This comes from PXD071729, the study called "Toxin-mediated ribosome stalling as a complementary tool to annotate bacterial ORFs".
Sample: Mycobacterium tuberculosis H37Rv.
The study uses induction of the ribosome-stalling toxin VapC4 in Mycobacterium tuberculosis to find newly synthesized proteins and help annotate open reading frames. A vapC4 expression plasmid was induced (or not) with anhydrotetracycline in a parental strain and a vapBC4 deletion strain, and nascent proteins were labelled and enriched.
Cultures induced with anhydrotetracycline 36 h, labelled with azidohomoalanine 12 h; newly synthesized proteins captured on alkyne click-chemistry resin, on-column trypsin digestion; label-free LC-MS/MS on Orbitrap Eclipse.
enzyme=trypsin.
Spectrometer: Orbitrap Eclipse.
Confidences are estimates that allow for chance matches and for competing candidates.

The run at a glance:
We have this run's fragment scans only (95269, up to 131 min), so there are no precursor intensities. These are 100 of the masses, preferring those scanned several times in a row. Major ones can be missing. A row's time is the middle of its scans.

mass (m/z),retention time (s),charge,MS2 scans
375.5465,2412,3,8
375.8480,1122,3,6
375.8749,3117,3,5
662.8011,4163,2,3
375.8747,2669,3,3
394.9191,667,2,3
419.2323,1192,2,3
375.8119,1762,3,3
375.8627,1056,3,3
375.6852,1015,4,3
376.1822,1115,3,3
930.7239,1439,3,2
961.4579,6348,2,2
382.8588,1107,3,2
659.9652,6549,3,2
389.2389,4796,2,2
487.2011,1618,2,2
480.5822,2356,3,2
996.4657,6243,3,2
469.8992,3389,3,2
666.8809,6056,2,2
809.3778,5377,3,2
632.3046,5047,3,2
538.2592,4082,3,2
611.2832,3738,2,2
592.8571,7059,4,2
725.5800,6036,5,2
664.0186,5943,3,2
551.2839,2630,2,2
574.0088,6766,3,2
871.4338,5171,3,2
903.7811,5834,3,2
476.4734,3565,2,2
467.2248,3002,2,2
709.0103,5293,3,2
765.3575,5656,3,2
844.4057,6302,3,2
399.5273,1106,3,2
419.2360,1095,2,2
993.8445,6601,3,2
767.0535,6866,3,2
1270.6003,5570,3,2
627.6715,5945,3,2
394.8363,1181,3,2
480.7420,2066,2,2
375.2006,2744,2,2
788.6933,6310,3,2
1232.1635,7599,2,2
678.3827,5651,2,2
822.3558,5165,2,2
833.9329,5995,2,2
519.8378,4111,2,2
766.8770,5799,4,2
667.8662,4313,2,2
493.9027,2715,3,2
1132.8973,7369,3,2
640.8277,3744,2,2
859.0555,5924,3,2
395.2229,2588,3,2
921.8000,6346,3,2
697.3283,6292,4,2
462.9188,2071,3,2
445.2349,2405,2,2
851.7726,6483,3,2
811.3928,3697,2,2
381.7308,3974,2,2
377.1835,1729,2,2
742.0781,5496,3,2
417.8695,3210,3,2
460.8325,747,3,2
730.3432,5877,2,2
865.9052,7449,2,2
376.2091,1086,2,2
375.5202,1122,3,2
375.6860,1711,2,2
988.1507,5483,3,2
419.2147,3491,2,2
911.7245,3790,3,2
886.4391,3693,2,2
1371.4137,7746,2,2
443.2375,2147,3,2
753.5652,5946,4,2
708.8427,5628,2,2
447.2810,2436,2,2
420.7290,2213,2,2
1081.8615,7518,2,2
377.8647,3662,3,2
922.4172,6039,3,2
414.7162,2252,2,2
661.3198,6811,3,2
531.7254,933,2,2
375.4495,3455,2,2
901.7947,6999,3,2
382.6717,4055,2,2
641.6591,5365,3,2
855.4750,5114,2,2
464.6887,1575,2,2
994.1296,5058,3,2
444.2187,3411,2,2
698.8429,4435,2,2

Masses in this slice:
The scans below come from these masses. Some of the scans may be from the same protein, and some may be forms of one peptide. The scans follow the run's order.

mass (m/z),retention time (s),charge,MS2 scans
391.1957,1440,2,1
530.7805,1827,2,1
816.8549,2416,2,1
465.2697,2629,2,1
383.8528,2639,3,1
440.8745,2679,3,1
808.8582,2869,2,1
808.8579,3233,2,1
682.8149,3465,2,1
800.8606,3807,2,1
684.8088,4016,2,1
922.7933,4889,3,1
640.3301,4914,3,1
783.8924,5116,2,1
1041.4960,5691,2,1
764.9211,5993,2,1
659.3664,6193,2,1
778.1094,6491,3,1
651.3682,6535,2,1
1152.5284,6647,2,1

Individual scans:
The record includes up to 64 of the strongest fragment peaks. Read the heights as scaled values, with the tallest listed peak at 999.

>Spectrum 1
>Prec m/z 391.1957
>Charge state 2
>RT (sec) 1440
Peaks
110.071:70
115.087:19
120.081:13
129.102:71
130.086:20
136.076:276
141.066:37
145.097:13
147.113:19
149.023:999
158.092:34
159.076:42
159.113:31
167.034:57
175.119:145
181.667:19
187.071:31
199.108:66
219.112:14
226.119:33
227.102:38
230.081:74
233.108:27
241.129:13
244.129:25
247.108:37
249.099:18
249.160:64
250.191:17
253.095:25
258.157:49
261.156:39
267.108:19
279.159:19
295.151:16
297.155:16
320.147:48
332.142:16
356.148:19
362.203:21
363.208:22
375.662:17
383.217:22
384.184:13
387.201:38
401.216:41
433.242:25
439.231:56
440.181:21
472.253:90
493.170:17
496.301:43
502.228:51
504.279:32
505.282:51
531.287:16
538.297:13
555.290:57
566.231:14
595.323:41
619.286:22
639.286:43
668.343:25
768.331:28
Best match: ADGVYTR [98%]
Protein: GDSL-like esterase Rv1075c (Rv1075c, O53423)
Labelled peaks:
136.076: imm(Y)
158.092: y1-NH3
159.076: a2
175.119: y1
187.071: b2
258.157: y2-H2O
439.231: y3
538.297: y4
595.323: y5

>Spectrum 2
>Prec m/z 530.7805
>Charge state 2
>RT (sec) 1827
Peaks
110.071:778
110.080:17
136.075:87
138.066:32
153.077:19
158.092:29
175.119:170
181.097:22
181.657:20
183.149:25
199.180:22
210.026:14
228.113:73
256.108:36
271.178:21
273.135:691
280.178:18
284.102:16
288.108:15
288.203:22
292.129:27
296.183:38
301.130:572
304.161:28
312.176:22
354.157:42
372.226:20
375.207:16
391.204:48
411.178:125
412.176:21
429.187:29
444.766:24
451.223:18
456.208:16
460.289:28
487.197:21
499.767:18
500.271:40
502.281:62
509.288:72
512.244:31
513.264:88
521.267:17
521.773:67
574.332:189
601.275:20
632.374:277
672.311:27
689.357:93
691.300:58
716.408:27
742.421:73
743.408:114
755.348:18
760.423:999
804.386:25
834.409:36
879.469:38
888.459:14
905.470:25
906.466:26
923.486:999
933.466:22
Best match: HYQTAATLR [99%]
Protein: L-gulono-1,4-lactone dehydrogenase (Rv1771, P9WIT3)
Labelled peaks:
110.071: imm(H)
136.075: imm(Y)
158.092: y1-NH3
175.119: y1
271.178: y2-NH3
273.135: a2
288.203: y2
292.129: int. YQ
301.130: b2
372.226: y3-NH3
411.178: b3-H2O
429.187: b3
460.289: y4
521.773: p-H2O 2+
601.275: b5
632.374: y6
672.311: b6
742.421: y7-H2O
743.408: y7-NH3
755.348: b7-H2O
760.423: y7
906.466: y8-NH3
923.486: y8

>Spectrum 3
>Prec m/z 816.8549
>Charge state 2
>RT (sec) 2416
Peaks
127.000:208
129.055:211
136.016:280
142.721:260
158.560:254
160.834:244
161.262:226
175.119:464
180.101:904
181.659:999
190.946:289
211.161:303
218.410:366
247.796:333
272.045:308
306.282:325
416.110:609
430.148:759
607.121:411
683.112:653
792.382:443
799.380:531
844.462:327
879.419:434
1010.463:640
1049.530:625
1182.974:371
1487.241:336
Best match: LM[+15.9949]TNM[+15.9949]MSSSTVQDR [80%]; or LMTNM[+15.9949]M[+15.9949]SSSTVQDR [10%]
Protein: L-gulono-1,4-lactone dehydrogenase (Rv1771, P9WIT3)
Labelled peaks under the best match:
175.119: y1
792.382: y7
879.419: y8
1010.463: y9

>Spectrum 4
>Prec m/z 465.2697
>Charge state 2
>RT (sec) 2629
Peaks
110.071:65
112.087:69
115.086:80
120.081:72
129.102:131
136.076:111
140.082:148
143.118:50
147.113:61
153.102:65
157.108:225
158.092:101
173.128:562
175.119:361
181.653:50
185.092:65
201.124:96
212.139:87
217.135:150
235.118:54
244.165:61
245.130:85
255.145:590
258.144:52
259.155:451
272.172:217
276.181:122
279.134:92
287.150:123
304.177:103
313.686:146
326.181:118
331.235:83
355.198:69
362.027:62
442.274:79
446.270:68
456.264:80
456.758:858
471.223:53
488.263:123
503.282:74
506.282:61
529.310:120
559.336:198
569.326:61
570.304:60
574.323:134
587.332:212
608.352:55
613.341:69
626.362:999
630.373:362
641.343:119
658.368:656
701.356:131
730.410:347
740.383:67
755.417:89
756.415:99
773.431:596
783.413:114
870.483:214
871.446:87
Best match: RFPSVAPR [99%]
Protein: L-gulono-1,4-lactone dehydrogenase (Rv1771, P9WIT3)
Labelled peaks:
112.087: imm(R-NH3)
120.081: imm(F)
157.108: y1-H2O
158.092: y1-NH3
175.119: y1
185.092: int. PS
217.135: int. FP-CO
245.130: int. FP
255.145: y2-NH3
258.144: int. SVA
272.172: y2
276.181: a2
287.150: b2-NH3
304.177: b2
313.686: y6 2+
326.181: y3-NH3
355.198: int. PSVA
442.274: y4
456.264: p-H2O 2+
456.758: p-NH3 2+
488.263: b4
529.310: y5
559.336: a5
569.326: b5-H2O
570.304: b5-NH3
587.332: b5
608.352: y6-H2O
626.362: y6
630.373: a6
641.343: b6-NH3
658.368: b6
755.417: b7
773.431: y7

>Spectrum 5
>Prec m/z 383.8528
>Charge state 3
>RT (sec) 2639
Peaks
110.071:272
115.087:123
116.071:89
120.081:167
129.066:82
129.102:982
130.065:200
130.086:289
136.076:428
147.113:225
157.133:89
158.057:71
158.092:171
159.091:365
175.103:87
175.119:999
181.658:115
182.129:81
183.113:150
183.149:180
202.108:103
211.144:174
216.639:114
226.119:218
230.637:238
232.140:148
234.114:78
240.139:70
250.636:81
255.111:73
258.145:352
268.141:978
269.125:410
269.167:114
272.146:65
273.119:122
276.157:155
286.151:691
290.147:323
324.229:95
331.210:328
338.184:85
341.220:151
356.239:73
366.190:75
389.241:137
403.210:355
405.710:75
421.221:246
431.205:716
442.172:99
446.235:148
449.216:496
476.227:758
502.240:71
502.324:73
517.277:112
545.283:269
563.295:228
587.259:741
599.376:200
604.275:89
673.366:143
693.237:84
Best match: ERYPQWDR [99%]
Protein: L-gulono-1,4-lactone dehydrogenase (Rv1771, P9WIT3)
Labelled peaks:
136.076: imm(Y)
158.092: y1-NH3
159.091: imm(W)
175.119: y1
226.119: int. PQ
268.141: b2-H2O
269.125: b2-NH3
273.119: y2-NH3
286.151: b2
290.147: y2
421.221: a3
431.205: b3-H2O
449.216: b3
476.227: y3
502.240: y7-NH3 2+
545.283: int. RYPQ
587.259: y4-NH3

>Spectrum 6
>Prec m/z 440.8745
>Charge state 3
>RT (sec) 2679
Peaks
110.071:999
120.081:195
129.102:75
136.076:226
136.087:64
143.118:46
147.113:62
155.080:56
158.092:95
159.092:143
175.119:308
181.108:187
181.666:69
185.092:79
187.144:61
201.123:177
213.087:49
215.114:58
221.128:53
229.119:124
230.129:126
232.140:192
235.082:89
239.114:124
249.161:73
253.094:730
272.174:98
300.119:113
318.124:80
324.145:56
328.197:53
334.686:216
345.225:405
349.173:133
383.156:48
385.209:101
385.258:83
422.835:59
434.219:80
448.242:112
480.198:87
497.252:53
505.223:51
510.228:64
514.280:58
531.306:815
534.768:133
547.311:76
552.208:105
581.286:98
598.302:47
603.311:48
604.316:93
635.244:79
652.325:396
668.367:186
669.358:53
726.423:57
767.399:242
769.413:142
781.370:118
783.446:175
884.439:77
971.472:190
Best match: HDPSDTHWLGR [99%]
Protein: Transketolase (tkt, P9WG25)
Labelled peaks:
110.071: imm(H)
158.092: y1-NH3
159.092: imm(W)
175.119: y1
185.092: int. PS
213.087: int. DP
215.114: y2-NH3
232.140: y2
235.082: b2-H2O
239.114: int. TH
253.094: b2
300.119: int. DPS
318.124: b6-H2O 2+
324.145: int. HW
328.197: y3-NH3
334.686: y5 2+
345.225: y3
385.209: y6 2+
514.280: y4-NH3
531.306: y4
534.768: y9 2+
552.208: b5
635.244: b6-H2O
668.367: y5
769.413: y6
884.439: y7
971.472: y8

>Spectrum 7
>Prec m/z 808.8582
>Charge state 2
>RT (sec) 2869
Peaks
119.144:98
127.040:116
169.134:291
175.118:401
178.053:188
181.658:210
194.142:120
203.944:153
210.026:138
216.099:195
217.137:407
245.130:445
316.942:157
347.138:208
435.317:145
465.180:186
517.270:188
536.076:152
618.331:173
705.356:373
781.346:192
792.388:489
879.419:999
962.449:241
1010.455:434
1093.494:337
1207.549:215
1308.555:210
Best match: LMTNM[+15.9949]MSSSTVQDR [98%]
Protein: L-gulono-1,4-lactone dehydrogenase (Rv1771, P9WIT3)
Labelled peaks:
175.118: y1
216.099: int. TN
217.137: a2
245.130: b2
347.138: int. MTN
517.270: y4
618.331: y5
705.356: y6
792.388: y7
879.419: y8
1010.455: y9
1093.494: y10-CH4SO

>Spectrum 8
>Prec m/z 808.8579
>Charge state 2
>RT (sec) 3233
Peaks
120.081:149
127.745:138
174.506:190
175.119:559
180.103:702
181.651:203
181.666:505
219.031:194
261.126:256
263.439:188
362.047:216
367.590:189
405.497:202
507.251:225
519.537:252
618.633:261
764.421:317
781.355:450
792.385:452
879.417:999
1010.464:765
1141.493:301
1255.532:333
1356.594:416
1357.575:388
Same precursor as scan 7, but 6 min later. A modification may sit on another residue here, which would move the fragments between the two sites. The peaks in common include scan 7's y1, y7, y8 and y9.
Best match: LM[+15.9949]TNMMSSSTVQDR [99%]
Protein: L-gulono-1,4-lactone dehydrogenase (Rv1771, P9WIT3)
Labelled peaks:
175.119: y1
261.126: b2
792.385: y7
879.417: y8
1010.464: y9
1141.493: y10
1255.532: y11
1356.594: y12

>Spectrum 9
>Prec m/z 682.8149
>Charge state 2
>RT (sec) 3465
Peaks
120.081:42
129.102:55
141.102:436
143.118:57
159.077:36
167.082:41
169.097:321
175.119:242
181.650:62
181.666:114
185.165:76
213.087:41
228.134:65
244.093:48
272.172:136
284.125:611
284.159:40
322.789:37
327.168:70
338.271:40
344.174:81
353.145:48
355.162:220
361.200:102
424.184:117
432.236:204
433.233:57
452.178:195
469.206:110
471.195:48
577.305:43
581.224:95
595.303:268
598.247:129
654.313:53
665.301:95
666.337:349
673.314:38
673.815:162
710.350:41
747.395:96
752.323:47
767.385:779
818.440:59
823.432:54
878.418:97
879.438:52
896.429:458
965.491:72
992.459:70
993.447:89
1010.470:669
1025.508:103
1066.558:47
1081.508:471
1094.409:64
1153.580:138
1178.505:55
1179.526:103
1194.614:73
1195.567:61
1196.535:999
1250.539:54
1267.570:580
Best match: PADANETAYAWR [99%]
Protein: Transketolase (tkt, P9WG25)
Labelled peaks:
141.102: a2
169.097: b2
175.119: y1
244.093: int. NE
284.125: b3
327.168: a4
344.174: y2-NH3
355.162: b4
361.200: y2
432.236: y3
452.178: b5-NH3
469.206: b5
581.224: b6-NH3
595.303: y4
598.247: b6
666.337: y5
673.815: p-H2O 2+
752.323: b8-H2O
767.385: y6
878.418: y7-H2O
896.429: y7
992.459: y8-H2O
993.447: y8-NH3
1010.470: y8
1081.508: y9
1196.535: y10
1250.539: y11-NH3
1267.570: y11

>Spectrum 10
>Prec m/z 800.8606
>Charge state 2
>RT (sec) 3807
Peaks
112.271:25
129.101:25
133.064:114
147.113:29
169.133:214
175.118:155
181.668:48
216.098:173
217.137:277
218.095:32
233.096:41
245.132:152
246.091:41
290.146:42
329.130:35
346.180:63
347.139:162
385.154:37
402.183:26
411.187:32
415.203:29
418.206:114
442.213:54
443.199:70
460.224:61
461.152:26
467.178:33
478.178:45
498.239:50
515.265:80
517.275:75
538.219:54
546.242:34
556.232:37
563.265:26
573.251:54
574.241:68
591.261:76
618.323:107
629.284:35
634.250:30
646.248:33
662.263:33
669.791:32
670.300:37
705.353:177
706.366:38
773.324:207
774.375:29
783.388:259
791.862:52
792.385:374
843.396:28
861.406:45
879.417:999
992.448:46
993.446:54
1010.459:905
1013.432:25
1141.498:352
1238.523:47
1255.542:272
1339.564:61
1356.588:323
Against scan 8, the neutral mass is about 15.99 Da lighter. Recurring here: scan 8's y1, y7, y8, y9, y10, y11 and y12. Shifted by that mass: scan 8's b2 to 245.132.
Best match: LMTNMMSSSTVQDR [99%]
Protein: L-gulono-1,4-lactone dehydrogenase (Rv1771, P9WIT3)
Labelled peaks:
175.118: y1
216.098: int. TN
217.137: a2
218.095: int. NM-CO
233.096: int. MT
245.132: b2
246.091: int. NM
290.146: y2
329.130: int. MTN-H2O
346.180: b3
347.139: int. MTN
418.206: y3
442.213: b4-H2O
443.199: b4-NH3
460.224: b4
478.178: int. MTNM
517.275: y4
563.265: a5
573.251: b5-H2O
574.241: b5-NH3
591.261: b5
618.323: y5
669.791: y12-H2O 2+
705.353: y6
774.375: y7-H2O
791.862: p-H2O 2+
792.385: y7
861.406: y8-H2O
879.417: y8
992.448: y9-H2O
993.446: y9-H2O iso1
1010.459: y9
1141.498: y10
1238.523: y11-NH3
1255.542: y11
1339.564: y12-NH3
1356.588: y12

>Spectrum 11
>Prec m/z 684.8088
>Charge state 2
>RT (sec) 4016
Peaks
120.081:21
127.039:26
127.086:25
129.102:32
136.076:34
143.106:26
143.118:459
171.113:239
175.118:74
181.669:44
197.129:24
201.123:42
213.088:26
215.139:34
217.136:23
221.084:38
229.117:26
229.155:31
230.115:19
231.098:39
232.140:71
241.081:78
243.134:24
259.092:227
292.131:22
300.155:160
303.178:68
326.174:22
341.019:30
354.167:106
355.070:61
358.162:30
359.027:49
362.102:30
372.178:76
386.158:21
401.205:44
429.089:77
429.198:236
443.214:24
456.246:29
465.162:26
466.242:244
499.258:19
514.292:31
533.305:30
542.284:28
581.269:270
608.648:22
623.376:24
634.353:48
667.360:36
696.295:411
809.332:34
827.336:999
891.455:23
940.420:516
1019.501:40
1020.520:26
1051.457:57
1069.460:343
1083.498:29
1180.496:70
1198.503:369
Best match: AVEEIMDDYAGR [99%]
Protein: L-gulono-1,4-lactone dehydrogenase (Rv1771, P9WIT3)
Labelled peaks:
136.076: imm(Y)
143.118: a2
171.113: b2
175.118: y1
201.123: int. VE-CO
215.139: int. EI-CO
229.117: int. VE
231.098: int. EE-CO
232.140: y2
241.081: int. EE-H2O
243.134: int. EI
259.092: int. EE
292.131: int. YAG
300.155: b3
303.178: y3
354.167: int. EEI-H2O
358.162: int. VEE
362.102: int. MDD
372.178: int. EEI
401.205: a4
429.198: b4
465.162: int. DDYA
466.242: y4
542.284: b5
581.269: y5
696.295: y6
809.332: y7-H2O
827.336: y7
940.420: y8
1051.457: y9-H2O
1069.460: y9
1180.496: y10-H2O
1198.503: y10

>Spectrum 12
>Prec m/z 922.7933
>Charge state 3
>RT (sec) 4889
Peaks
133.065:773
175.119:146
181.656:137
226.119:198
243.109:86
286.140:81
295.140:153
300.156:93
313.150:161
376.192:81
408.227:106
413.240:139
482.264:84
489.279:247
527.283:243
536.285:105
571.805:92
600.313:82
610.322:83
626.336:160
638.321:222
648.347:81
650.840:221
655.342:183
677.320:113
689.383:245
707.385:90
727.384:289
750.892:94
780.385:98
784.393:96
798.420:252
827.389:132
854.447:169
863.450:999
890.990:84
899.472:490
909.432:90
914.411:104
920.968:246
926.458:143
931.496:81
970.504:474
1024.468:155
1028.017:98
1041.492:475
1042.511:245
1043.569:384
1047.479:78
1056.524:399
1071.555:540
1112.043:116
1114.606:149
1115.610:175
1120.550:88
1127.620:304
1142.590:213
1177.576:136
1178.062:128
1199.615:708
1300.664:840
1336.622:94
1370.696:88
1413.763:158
Best match: LGLENQGDVDPQSITGATATATHGTGVR [99%]
Protein: L-gulono-1,4-lactone dehydrogenase (Rv1771, P9WIT3)
Labelled peaks:
175.119: y1
226.119: int. PQ
243.109: int. NQ
295.140: int. PQS-H2O
300.156: int. GLE
313.150: int. PQS
413.240: b4
489.279: y5
527.283: b5
536.285: y11 2+
571.805: y12 2+
600.313: y13 2+
626.336: y6
638.321: b6-NH3
650.840: y14 2+
655.342: b6
707.385: y15 2+
727.384: y7
750.892: y16 2+
798.420: y8
827.389: b8
854.447: y18-H2O 2+
863.450: y18 2+
899.472: y9
909.432: b9-NH3
920.968: y19 2+
926.458: b9
970.504: y10
1024.468: b10-NH3
1028.017: y21 2+
1041.492: b10
1056.524: y22 2+
1071.555: y11
1112.043: y23-NH3 2+
1120.550: y23 2+
1142.590: y12
1177.576: y24 2+
1199.615: y13
1300.664: y14
1336.622: b13-NH3
1413.763: y15

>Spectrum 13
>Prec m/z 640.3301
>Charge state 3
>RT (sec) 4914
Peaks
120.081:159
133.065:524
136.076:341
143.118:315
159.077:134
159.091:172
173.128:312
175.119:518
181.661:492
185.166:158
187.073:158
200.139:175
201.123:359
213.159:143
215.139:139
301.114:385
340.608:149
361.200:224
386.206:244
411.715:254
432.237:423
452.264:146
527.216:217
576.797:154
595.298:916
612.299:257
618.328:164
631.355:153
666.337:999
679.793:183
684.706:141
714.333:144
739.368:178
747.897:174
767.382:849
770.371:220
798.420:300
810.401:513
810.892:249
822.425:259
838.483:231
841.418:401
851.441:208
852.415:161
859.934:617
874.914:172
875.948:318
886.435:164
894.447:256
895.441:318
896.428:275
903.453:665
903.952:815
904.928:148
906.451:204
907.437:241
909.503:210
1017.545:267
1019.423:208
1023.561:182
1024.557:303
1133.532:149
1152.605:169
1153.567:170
Compared with scan 9, this peptide measures about 554.35 Da heavier. Shared peaks include that scan's y1, y2, y3, y4, y5, y6 and y7. Shifted by that mass: scan 9's b3 to 838.483 (b8 here), b4 to 909.503 (b9 here), b5 to 1023.561 (b10 here), b6 to 1152.605 (b11 here).
Best match: LSVVRPADANETAYAWR [99%]
Protein: Transketolase (tkt, P9WG25)
Labelled peaks:
136.076: imm(Y)
159.077: int. AD-CO
159.091: imm(W)
173.128: a2
175.119: y1
187.073: int. AD
201.123: b2
301.114: int. DAN
361.200: y2
432.237: y3
576.797: b11 2+
595.298: y4
618.328: b12-H2O 2+
666.337: y5
767.382: y6
810.401: y14 2+
838.483: b8
859.934: y15 2+
894.447: y16-H2O 2+
896.428: y7
903.453: y16 2+
903.952: y16 2+ iso1
909.503: b9
1023.561: b10
1152.605: b11

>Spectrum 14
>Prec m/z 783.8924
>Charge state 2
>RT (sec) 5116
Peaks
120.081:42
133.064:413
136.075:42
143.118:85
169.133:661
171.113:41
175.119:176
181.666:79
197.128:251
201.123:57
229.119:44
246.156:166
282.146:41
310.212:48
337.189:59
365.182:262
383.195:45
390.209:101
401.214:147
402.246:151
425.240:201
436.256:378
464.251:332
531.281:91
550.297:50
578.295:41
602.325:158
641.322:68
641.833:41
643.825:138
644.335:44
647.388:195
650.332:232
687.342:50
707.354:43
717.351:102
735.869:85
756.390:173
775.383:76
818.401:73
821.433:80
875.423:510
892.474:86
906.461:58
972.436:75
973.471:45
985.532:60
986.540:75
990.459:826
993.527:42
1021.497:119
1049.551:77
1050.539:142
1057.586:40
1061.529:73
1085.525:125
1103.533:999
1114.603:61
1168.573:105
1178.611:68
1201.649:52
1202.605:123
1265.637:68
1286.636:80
Best match: [-17.0265]-QGVPVLDGTDAEGVAR [99%]
Protein: Transketolase (tkt, P9WG25)
Labelled peaks:
143.118: int. VA-CO
169.133: int. VP-CO
171.113: int. VA
175.119: y1
197.128: int. VP
201.123: int. LD-CO
229.119: int. LD
246.156: y2
310.212: int. PVL
337.189: a4
365.182: b4
402.246: y4
425.240: int. PVLD
436.256: a5
464.251: b5
602.325: y6
641.322: y13-H2O 2+
650.332: y13 2+
717.351: y7
775.383: p-NH3 2+
818.401: y8
875.423: y9
972.436: y10-H2O
990.459: y10
1085.525: y11-H2O
1103.533: y11
1202.605: y12

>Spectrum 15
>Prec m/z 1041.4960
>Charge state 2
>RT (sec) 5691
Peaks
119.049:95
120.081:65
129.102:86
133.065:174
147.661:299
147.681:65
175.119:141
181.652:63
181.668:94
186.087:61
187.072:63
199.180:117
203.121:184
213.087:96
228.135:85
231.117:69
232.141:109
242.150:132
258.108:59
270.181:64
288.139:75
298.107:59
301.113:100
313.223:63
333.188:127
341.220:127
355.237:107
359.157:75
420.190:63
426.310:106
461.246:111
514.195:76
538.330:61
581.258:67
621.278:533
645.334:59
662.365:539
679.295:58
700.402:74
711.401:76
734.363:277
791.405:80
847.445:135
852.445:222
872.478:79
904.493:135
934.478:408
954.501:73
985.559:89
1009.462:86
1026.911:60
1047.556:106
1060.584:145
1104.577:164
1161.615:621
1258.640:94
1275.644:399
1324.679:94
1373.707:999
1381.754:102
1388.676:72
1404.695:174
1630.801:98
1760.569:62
Best match: MVGENFENGGLSLIC[+57.0215]QTGR [99%]
Protein: L-gulono-1,4-lactone dehydrogenase (Rv1771, P9WIT3)
Labelled peaks:
120.081: imm(F)
175.119: y1
187.072: int. GE
203.121: a2
228.135: int. GGL
231.117: b2
232.141: y2
288.139: b3
301.113: int. GEN
333.188: y3
461.246: y4
514.195: b5-NH3
621.278: y5
734.363: y6
847.445: y7
934.478: y8
1047.556: y9
1104.577: y10
1161.615: y11
1275.644: y12
1404.695: y13

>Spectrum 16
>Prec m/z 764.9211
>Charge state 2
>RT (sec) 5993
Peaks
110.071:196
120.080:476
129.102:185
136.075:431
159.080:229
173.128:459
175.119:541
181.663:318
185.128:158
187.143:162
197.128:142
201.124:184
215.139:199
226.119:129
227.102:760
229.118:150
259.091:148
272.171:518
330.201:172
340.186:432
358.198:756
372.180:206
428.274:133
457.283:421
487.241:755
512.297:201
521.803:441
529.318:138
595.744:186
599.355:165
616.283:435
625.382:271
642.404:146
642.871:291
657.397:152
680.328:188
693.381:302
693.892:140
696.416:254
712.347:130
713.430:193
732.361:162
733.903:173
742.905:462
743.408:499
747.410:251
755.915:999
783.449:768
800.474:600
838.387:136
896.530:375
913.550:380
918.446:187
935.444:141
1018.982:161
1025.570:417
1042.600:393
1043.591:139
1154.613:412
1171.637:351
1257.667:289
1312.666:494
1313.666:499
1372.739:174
Best match: [+42.0106]-TTLEEISALTRPR [99%]
Protein: Transketolase (tkt, P9WG25)
Labelled peaks:
173.128: int. IS-CO
175.119: y1
185.128: int. AL
187.143: int. TL-CO
197.128: int. TL-H2O
201.124: int. IS
215.139: int. TL
227.102: b2-H2O
259.091: int. EE
272.171: y2
330.201: a3
340.186: b3-H2O
358.198: b3
428.274: y3
457.283: y8 2+
487.241: b4
512.297: y4-NH3
521.803: y9 2+
529.318: y4
616.283: b5
625.382: y5-NH3
642.404: y5
642.871: y11 2+
693.381: y12 2+
696.416: y6-NH3
713.430: y6
755.915: p-H2O 2+
783.449: y7-NH3
800.474: y7
896.530: y8-NH3
913.550: y8
1025.570: y9-NH3
1042.600: y9
1154.613: y10-NH3
1171.637: y10
1257.667: b11

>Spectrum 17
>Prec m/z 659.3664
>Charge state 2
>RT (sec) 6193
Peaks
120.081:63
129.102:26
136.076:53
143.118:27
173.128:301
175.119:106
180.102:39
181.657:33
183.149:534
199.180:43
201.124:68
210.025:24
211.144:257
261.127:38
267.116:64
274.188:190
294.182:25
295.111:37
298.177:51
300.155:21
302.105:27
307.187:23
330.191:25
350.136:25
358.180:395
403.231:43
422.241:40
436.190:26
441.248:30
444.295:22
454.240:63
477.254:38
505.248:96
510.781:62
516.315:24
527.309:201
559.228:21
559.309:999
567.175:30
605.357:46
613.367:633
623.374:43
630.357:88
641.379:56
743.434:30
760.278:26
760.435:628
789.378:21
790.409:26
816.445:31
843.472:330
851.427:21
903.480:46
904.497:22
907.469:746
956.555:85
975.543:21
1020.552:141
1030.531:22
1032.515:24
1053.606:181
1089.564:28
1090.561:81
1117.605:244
Best match: SLPIM[+15.9949]FPIEVR [99%]
Protein: L-gulono-1,4-lactone dehydrogenase (Rv1771, P9WIT3)
Labelled peaks:
120.081: imm(F)
173.128: a2
175.119: y1
183.149: int. LP-CO
201.124: b2
211.144: int. LP
261.127: int. IM[+15.9949]
267.116: int. M[+15.9949]F-CO
274.188: y2
295.111: int. M[+15.9949]F
298.177: b3
307.187: y5 2+
358.180: int. PIM[+15.9949]
403.231: y3
422.241: y7-CH4SO 2+
454.240: y7 2+
505.248: int. PIM[+15.9949]F
510.781: y8 2+
516.315: y4
527.309: y9-CH4SO 2+
559.309: y9 2+
613.367: y5
760.435: y6
843.472: y7-CH4SO
907.469: y7
956.555: y8-CH4SO
1020.552: y8
1053.606: y9-CH4SO
1117.605: y9

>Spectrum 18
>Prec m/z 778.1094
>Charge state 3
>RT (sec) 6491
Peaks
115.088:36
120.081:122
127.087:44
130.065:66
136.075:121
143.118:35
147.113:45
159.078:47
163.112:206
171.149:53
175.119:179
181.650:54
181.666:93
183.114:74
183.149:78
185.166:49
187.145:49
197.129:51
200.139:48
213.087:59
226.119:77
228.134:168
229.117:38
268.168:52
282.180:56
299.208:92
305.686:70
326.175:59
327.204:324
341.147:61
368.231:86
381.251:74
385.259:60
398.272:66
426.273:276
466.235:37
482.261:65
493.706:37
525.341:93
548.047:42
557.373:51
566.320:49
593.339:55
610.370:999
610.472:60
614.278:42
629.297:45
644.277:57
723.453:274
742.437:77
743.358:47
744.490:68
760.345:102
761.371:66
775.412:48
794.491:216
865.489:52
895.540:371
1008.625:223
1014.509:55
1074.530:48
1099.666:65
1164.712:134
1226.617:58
Best match: GAVVVVGTC[+57.0215]PDLGVITAIPQPLR [99%]
Protein: GDSL-like esterase Rv1075c (Rv1075c, O53423)
Labelled peaks:
159.078: int. GT
175.119: y1
200.139: a3
213.087: int. PD
226.119: int. PQ
228.134: b3
229.117: int. DL
282.180: int. AIP
299.208: a4
305.686: y5 2+
326.175: int. PDL
327.204: b4
368.231: y3-NH3
385.259: y3
426.273: b5
482.261: int. PDLGV
525.341: b6
593.339: y5-NH3
610.370: y5
723.453: y6
794.491: y7
895.540: y8
1008.625: y9
1164.712: y11

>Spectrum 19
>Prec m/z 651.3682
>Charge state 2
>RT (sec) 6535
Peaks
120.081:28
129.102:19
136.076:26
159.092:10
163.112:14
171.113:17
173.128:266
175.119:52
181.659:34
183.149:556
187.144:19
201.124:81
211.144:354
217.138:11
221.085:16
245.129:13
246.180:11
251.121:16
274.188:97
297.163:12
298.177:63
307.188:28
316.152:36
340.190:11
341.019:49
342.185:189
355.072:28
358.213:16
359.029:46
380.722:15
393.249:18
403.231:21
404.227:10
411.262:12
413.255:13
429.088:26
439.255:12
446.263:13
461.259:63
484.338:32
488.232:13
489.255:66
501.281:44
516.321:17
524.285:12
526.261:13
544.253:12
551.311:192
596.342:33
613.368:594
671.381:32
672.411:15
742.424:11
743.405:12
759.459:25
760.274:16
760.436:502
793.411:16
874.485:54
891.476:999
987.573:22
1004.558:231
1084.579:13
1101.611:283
Relative to scan 17, this peptide measures about 16.00 Da lighter. The peaks in common include that scan's b2, b3, y1, y2, y3, y5, y5 2+ and y6. Shifted by that mass, divided by the ion's charge: scan 17's y7 to 891.476, y8 to 1004.558, y9 to 1101.611, y9 2+ to 551.311.
Best match: SLPIMFPIEVR [99%]
Protein: L-gulono-1,4-lactone dehydrogenase (Rv1771, P9WIT3)
Labelled peaks:
120.081: imm(F)
173.128: a2
175.119: y1
183.149: int. LP-CO
201.124: b2
211.144: int. LP
245.129: int. FP
274.188: y2
298.177: b3
307.188: y5 2+
342.185: int. PIM
358.213: int. FPI
380.722: y6 2+
393.249: b4-H2O
403.231: y3
411.262: b4
439.255: int. PIEV
489.255: int. PIMF
524.285: b5-H2O
551.311: y9 2+
596.342: y5-NH3
613.368: y5
742.424: y6-H2O
743.405: y6-NH3
760.436: y6
891.476: y7
1004.558: y8
1084.579: y9-NH3
1101.611: y9

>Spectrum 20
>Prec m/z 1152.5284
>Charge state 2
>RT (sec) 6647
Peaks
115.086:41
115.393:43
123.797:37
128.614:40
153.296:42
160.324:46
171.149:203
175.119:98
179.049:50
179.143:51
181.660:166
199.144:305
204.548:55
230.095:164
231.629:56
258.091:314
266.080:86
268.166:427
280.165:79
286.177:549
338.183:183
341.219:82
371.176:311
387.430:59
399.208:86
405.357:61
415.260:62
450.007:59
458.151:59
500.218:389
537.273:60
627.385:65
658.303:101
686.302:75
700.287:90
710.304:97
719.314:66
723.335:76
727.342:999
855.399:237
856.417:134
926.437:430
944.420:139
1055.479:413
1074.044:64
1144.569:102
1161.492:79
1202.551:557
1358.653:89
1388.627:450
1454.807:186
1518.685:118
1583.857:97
Best match: VVSMPC[+57.0215]LEWFEAQPYEYR [99%]
Protein: Transketolase (tkt, P9WG25)
Labelled peaks:
171.149: a2
175.119: y1
199.144: b2
230.095: int. PC[+57.0215]-CO
258.091: int. PC[+57.0215]
268.166: b3-H2O
286.177: b3
338.183: y2
371.176: int. PC[+57.0215]L
399.208: b4-H2O
500.218: int. PC[+57.0215]LE
686.302: y10-NH3 2+
727.342: y5
855.399: y6
926.437: y7
944.420: y14 2+
1055.479: y8
1202.551: y9
1388.627: y10

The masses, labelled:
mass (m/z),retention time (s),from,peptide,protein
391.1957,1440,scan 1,ADGVYTR,Rv1075c
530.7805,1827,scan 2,HYQTAATLR,Rv1771
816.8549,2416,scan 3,LM[+15.9949]TNM[+15.9949]MSSSTVQDR (site uncertain),Rv1771
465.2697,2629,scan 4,RFPSVAPR,Rv1771
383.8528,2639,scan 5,ERYPQWDR,Rv1771
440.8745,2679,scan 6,HDPSDTHWLGR,tkt
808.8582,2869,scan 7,LMTNM[+15.9949]MSSSTVQDR,Rv1771
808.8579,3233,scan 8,LM[+15.9949]TNMMSSSTVQDR,Rv1771
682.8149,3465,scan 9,PADANETAYAWR,tkt
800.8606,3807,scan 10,LMTNMMSSSTVQDR,Rv1771
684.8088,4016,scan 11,AVEEIMDDYAGR,Rv1771
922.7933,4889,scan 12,LGLENQGDVDPQSITGATATATHGTGVR,Rv1771
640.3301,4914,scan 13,LSVVRPADANETAYAWR,tkt
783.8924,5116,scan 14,[-17.0265]-QGVPVLDGTDAEGVAR,tkt
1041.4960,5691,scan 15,MVGENFENGGLSLIC[+57.0215]QTGR,Rv1771
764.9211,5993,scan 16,[+42.0106]-TTLEEISALTRPR,tkt
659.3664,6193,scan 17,SLPIM[+15.9949]FPIEVR,Rv1771
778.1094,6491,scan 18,GAVVVVGTC[+57.0215]PDLGVITAIPQPLR,Rv1075c
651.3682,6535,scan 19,SLPIMFPIEVR,Rv1771
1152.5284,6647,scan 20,VVSMPC[+57.0215]LEWFEAQPYEYR,tkt

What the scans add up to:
- Scans 1 and 18: 2 peptides of GDSL-like esterase Rv1075c (Rv1075c, O53423). These scans cover residues 50-56 and 175-197 of its 314 residues.
- Scans 2, 3, 4, 5, 7, 8, 10, 11, 12, 15, 17 and 19: 8 peptides of L-gulono-1,4-lactone dehydrogenase (Rv1771, P9WIT3). These scans cover residues 100-127, 240-266, 270-283, 323-333, 369-380 and 387-403 of its 428 residues.
- Scans 6, 9, 13, 14, 16 and 20: 6 peptides of Transketolase (tkt, P9WG25). These scans cover residues 2-14, 66-76, 518-534, 553-568 and 615-632 of its 700 residues.